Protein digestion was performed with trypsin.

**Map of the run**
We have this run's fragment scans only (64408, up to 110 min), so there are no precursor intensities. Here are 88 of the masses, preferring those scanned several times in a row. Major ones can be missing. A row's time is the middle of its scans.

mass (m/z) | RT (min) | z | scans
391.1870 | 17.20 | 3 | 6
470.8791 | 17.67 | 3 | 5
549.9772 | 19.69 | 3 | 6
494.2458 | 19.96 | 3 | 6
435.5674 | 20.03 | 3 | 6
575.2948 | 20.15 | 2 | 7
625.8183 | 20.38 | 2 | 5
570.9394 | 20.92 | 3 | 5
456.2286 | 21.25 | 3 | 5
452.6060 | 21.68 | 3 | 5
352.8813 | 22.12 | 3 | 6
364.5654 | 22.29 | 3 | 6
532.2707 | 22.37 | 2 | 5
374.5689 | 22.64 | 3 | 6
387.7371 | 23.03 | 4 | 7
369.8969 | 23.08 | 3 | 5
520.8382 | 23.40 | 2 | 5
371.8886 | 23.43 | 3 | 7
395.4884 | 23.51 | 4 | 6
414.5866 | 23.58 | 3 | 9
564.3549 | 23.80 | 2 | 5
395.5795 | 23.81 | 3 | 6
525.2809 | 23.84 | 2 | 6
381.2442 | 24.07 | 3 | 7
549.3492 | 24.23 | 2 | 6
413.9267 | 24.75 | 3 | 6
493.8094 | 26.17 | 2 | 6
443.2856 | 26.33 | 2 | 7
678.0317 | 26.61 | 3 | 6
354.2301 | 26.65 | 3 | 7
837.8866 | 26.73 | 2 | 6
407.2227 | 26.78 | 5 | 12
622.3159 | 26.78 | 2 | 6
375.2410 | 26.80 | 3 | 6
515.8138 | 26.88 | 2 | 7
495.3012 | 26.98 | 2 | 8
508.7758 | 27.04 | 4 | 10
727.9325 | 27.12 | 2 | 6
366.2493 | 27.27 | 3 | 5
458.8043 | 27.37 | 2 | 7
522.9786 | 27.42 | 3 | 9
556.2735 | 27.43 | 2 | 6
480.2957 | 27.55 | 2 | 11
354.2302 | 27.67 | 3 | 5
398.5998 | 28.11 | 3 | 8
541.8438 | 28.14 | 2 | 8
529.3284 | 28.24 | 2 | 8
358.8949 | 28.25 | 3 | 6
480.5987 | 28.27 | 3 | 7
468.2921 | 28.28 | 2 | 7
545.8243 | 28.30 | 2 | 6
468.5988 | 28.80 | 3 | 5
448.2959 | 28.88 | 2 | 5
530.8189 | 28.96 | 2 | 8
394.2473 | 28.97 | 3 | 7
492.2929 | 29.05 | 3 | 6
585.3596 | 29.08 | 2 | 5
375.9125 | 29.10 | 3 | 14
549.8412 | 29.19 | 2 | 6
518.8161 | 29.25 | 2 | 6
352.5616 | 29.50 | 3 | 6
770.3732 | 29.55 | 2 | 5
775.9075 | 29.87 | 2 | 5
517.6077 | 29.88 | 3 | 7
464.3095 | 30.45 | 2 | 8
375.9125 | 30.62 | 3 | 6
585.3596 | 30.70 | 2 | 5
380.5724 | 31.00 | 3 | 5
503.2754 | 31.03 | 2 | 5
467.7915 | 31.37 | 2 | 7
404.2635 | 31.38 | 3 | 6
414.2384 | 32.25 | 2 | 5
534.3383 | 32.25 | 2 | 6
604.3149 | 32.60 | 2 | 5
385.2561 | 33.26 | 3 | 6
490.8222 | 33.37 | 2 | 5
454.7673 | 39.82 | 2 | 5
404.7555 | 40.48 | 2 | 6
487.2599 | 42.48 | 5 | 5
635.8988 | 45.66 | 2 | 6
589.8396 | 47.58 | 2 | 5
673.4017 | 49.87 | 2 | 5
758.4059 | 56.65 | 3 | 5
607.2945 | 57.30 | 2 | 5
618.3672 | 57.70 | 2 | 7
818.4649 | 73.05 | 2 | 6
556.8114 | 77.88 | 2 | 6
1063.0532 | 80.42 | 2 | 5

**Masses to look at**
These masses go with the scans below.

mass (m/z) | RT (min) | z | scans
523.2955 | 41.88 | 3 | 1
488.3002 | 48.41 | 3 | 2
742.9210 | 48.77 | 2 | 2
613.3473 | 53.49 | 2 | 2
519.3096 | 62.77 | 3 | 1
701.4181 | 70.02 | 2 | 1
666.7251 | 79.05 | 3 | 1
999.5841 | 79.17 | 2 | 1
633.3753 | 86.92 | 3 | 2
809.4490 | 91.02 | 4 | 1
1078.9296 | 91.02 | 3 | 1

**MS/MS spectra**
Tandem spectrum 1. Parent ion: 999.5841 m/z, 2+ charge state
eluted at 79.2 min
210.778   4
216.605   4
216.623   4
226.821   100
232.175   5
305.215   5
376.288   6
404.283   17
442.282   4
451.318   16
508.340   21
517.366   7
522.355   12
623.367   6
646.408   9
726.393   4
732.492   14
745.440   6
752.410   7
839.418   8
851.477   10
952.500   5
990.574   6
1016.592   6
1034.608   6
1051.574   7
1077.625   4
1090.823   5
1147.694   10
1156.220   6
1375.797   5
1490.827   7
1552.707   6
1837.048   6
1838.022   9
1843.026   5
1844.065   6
Interpretation: (+304.21)-VLESTSLIVEDGK(+304.21) [very strong, 99%]
Peak labels: intact tag = 305.215, a1 = 376.288, b1 = 404.283, y1 = 451.318, y2 = 508.340, b2 = 517.366, y3 = 623.367, b3 = 646.408, y4 = 752.410, y5 = 851.477, precursor-H2O++ = 990.574, b7-H2O = 1016.592, b7 = 1034.608, b8 = 1147.694, b10 = 1375.797, b11 = 1490.827

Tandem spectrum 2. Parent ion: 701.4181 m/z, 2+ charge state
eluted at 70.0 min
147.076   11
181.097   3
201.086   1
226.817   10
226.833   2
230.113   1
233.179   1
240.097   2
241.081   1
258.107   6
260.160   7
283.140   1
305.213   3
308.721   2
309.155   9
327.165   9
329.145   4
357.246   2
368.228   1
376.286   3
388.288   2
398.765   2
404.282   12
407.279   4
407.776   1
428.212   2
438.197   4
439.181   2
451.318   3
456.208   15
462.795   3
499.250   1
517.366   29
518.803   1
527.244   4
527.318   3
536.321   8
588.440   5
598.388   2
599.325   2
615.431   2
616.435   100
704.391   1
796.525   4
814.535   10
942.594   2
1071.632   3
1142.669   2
Interpretation: (+304.21)-VLVPTQEAIQ [very strong, 99%]
Peak labels: y1 = 147.076, internal-EA = 201.086, internal-TQ = 230.113, internal-QE-H2O = 240.097, internal-QE = 258.107, y2 = 260.160, intact tag = 305.213, internal-PTQ-H2O = 309.155, internal-PTQ = 327.165, internal-QEA = 329.145, a1 = 376.286, b1 = 404.282, internal-PTQE = 456.208, b2 = 517.366, internal-PTQEA = 527.244, a3 = 588.440, b3 = 616.435, b5-H2O = 796.525, b5 = 814.535, b6 = 942.594, b7 = 1071.632, b8 = 1142.669

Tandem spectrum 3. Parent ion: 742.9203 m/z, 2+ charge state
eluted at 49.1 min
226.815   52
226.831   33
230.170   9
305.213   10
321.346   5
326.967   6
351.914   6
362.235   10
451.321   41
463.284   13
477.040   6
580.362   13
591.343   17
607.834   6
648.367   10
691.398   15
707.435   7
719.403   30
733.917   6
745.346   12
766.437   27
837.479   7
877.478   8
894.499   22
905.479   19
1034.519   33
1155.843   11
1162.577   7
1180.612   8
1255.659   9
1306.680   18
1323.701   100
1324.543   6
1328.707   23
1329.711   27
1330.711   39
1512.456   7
Interpretation: (+304.21)-GTQGAWEK(+304.21) [very strong, 99%]
Peak labels: intact tag = 305.213, b1 = 362.235, y1 = 451.321, b2 = 463.284, y2 = 580.362, b3 = 591.343, b4 = 648.367, b5 = 719.403, precursor-H2O++ = 733.917, y3 = 766.437, y4 = 837.479, y5-NH3 = 877.478, y5 = 894.499, b6 = 905.479, b7 = 1034.519

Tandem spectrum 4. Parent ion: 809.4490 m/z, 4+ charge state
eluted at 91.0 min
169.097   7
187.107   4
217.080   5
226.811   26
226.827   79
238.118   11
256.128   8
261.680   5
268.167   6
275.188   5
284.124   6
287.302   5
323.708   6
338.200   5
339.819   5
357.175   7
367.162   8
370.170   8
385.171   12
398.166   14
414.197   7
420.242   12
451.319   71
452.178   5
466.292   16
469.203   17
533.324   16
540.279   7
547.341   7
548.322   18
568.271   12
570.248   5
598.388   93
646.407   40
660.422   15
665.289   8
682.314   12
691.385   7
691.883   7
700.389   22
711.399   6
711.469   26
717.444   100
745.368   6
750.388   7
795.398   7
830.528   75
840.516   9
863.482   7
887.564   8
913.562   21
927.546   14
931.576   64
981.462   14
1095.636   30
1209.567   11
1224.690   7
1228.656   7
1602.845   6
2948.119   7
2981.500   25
Interpretation: (+304.21)-DLLAITPGENAVNIADVEPASELFK(+304.21) [very strong, 99%]
Peak labels: internal-PA = 169.097, internal-SE = 217.080, internal-TPG-H2O = 238.118, internal-TPG = 256.128, internal-PGE = 284.124, internal-TPGE = 385.171, internal-PGEN = 398.166, internal-ENAV = 414.197, b1 = 420.242, y1 = 451.319, internal-PGENA = 469.203, b2 = 533.324, y7++ = 548.322, internal-PGENAV = 568.271, y2 = 598.388, b3 = 646.407, y3 = 711.469, b4 = 717.444, b5 = 830.528, y4 = 840.516, b6-H2O = 913.562, y5 = 927.546, b6 = 931.576, y7 = 1095.636

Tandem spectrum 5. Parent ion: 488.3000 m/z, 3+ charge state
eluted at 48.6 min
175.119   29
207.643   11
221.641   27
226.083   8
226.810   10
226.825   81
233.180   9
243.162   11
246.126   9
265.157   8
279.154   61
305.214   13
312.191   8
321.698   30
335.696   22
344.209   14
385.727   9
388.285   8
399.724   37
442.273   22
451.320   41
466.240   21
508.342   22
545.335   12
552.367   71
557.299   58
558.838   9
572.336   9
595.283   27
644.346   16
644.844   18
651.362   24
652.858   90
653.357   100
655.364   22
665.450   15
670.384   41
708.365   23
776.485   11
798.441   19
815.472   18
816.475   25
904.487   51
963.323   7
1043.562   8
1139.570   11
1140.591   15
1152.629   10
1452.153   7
Interpretation: (+304.21)-HN(+0.98)LQITK(+304.21) [very strong, 99%]
Peak labels: b1++ = 221.641, b2++ = 279.154, intact tag = 305.214, b3++ = 335.696, b4++ = 399.724, b1 = 442.273, y1 = 451.320, y2 = 552.367, b2 = 557.299, b3-NH3 = 653.357, y3 = 665.450, b3 = 670.384, y4-NH3 = 776.485, b4 = 798.441

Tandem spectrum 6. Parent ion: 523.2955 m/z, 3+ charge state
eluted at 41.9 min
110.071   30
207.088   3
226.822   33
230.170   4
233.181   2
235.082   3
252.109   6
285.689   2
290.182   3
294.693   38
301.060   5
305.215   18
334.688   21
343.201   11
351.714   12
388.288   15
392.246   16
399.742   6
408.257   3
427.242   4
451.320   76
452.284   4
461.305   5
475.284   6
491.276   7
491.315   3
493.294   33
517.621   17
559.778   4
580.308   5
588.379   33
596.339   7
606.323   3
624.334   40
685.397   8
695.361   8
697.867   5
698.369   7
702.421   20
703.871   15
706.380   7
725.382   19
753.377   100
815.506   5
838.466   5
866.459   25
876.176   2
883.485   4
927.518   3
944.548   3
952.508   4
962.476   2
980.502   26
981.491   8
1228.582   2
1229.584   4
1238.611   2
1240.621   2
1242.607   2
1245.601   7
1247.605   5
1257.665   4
Interpretation: (+304.21)-STMEINHK(+304.21) [very strong, 99%]
Peak labels: imm. H = 110.071, internal-NH = 252.109, y2++ = 294.693, intact tag = 305.215, y3-NH3++ = 343.201, y3++ = 351.714, b1 = 392.246, y4-NH3++ = 399.742, y4++ = 408.257, y1 = 451.320, b2-H2O = 475.284, b2 = 493.294, precursor-NH3+++ = 517.621, y7-NH3++ = 580.308, y2 = 588.379, a3 = 596.339, b3-H2O = 606.323, b3 = 624.334, y3-NH3 = 685.397, y3 = 702.421, a4 = 725.382, b4 = 753.377, y4 = 815.506, a5 = 838.466, b5 = 866.459, y5-NH3 = 927.518, y5 = 944.548, a6 = 952.508, b6 = 980.502

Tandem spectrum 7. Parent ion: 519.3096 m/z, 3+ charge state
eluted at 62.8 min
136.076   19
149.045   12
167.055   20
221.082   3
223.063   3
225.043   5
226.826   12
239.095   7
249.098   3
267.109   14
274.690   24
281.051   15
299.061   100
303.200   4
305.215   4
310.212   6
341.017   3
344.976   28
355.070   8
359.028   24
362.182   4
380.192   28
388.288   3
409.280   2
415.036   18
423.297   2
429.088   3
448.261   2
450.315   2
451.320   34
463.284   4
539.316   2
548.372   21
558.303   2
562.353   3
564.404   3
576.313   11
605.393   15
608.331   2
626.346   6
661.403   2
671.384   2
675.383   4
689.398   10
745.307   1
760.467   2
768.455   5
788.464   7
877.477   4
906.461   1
Interpretation: EHIPVLVYGPK(+304.21) [very strong, 99%]
Peak labels: imm. Y = 136.076, b2-H2O = 249.098, b2 = 267.109, y2++ = 274.690, y3++ = 303.200, intact tag = 305.215, internal-IPV = 310.212, b3-H2O = 362.182, b3 = 380.192, internal-PVLV = 409.280, internal-IPVL = 423.297, y1 = 451.320, y2 = 548.372, b5-H2O = 558.303, b5 = 576.313, y3 = 605.393, a6 = 661.403, b6-H2O = 671.384, b6 = 689.398, a7 = 760.467, y4 = 768.455, b7 = 788.464

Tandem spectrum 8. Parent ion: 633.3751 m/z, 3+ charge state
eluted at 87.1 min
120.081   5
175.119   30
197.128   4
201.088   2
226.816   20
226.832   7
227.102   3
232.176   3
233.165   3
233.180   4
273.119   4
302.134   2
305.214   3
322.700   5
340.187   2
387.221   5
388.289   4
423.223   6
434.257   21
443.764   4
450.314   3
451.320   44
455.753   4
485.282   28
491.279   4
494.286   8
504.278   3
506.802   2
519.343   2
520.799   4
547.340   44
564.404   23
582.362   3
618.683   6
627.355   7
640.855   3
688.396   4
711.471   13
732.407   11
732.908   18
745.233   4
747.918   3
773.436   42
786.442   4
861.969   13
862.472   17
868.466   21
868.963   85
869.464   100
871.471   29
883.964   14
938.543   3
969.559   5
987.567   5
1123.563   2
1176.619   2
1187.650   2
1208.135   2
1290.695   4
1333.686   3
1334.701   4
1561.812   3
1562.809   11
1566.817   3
Interpretation: (+304.21)-ELPELTAEFIK(+304.21) [very strong, 99%]
Peak labels: imm. F = 120.081, internal-TAE = 302.134, intact tag = 305.214, internal-LPE = 340.187, b1 = 434.257, y1 = 451.320, y6++ = 506.802, a2 = 519.343, b2 = 547.340, y2 = 564.404, y3 = 711.471, b4 = 773.436, b6-H2O = 969.559, b6 = 987.567, b8 = 1187.650

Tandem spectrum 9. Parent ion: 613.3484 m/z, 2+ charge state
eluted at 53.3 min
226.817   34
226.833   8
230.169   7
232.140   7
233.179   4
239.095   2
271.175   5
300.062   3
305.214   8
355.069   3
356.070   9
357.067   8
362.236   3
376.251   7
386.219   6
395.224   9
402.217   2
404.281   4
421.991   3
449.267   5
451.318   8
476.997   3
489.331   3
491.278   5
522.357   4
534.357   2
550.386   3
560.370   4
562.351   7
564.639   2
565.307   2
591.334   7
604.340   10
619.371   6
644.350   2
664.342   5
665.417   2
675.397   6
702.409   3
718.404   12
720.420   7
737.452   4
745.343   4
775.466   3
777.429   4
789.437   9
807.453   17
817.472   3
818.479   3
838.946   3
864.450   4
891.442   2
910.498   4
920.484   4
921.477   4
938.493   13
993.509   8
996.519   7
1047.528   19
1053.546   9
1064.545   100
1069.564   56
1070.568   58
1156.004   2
Interpretation: (+304.21)-GSLGTSMIR [very strong, 99%]
Peak labels: y2-NH3 = 271.175, intact tag = 305.214, b1 = 362.236, y3-NH3 = 402.217, b2 = 449.267, a3 = 534.357, b3 = 562.351, precursor-H2O++ = 604.340, b4 = 619.371, y6 = 664.342, b5-H2O = 702.409, b5 = 720.420, y7 = 777.429, b6-H2O = 789.437, b6 = 807.453, a7 = 910.498, b7-H2O = 920.484, b7 = 938.493

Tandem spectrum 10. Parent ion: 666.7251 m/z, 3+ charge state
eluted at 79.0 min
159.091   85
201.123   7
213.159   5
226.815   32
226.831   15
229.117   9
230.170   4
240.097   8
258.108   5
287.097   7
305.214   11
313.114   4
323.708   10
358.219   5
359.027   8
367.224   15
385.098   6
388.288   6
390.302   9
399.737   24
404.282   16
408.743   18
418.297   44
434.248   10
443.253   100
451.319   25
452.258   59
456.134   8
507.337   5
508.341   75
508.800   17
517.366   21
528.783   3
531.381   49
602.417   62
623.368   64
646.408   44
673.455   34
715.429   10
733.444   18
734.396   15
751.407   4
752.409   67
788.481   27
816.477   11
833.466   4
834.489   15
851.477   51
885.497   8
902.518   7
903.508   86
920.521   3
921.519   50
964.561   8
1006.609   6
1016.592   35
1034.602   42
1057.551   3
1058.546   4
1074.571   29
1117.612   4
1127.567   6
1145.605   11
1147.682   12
Same neutral mass as scan 1, at another charge and at about the same time. Recurring here: that scan's b3, b7, b8, y1, y2, y3, y4 and y5.
Interpretation: (+304.21)-VLESTSLIVEDGK(+304.21) [very strong, 99%]
Peak labels: internal-SL = 201.123, internal-IV = 213.159, internal-VE = 229.117, intact tag = 305.214, b1 = 404.282, y1 = 451.319, y2 = 508.341, b2 = 517.366, y3 = 623.368, b3 = 646.408, b4-H2O = 715.429, b4 = 733.444, y4-H2O = 734.396, y4 = 752.409, b5-H2O = 816.477, y5-H2O = 833.466, b5 = 834.489, y5 = 851.477, b6-H2O = 903.508, b6 = 921.519, y6 = 964.561, a7 = 1006.609, b7-H2O = 1016.592, b7 = 1034.602, b8 = 1147.682

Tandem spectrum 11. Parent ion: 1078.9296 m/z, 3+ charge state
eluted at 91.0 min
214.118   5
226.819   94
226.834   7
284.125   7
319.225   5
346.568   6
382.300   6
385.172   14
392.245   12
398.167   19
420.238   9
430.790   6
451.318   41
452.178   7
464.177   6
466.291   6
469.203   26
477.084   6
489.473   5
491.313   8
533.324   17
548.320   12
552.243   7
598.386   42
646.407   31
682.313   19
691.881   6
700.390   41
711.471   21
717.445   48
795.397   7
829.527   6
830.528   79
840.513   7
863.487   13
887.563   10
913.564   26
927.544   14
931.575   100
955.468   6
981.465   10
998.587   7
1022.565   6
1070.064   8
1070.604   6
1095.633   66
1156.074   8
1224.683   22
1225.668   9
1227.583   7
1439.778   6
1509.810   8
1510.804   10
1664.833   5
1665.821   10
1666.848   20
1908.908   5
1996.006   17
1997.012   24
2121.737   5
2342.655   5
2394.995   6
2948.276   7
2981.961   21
The same neutral mass as scan 4, in a different charge state and at about the same time. Recurring here: that scan's b6, y1, y2, y3, y4, y5, y7 and y7++.
Interpretation: (+304.21)-DLLAITPGENAVNIADVEPASELFK(+304.21) [very strong, 99%]
Peak labels: internal-VN = 214.118, internal-PGE = 284.125, internal-TPGE = 385.172, a1 = 392.245, internal-PGEN = 398.167, b1 = 420.238, y1 = 451.318, internal-PGENA = 469.203, b2 = 533.324, y7++ = 548.320, y2 = 598.386, b3 = 646.407, y3 = 711.471, b4 = 717.445, b5 = 830.528, y4 = 840.513, b6-H2O = 913.564, y5 = 927.544, b6 = 931.575, y6 = 998.587, y7 = 1095.633, y8 = 1224.683, y11 = 1509.810, y11 isotope = 1510.804

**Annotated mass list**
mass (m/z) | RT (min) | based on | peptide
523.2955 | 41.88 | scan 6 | (+304.21)-STMEINHK(+304.21)
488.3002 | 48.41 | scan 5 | (+304.21)-HN(+0.98)LQITK(+304.21)
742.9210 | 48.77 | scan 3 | (+304.21)-GTQGAWEK(+304.21)
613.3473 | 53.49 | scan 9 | (+304.21)-GSLGTSMIR
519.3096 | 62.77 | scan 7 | EHIPVLVYGPK(+304.21)
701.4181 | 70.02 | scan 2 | (+304.21)-VLVPTQEAIQ
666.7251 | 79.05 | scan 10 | (+304.21)-VLESTSLIVEDGK(+304.21)
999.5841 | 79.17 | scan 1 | (+304.21)-VLESTSLIVEDGK(+304.21)
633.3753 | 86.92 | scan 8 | (+304.21)-ELPELTAEFIK(+304.21)
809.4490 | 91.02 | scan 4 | (+304.21)-DLLAITPGENAVNIADVEPASELFK(+304.21)
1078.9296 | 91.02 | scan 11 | (+304.21)-DLLAITPGENAVNIADVEPASELFK(+304.21)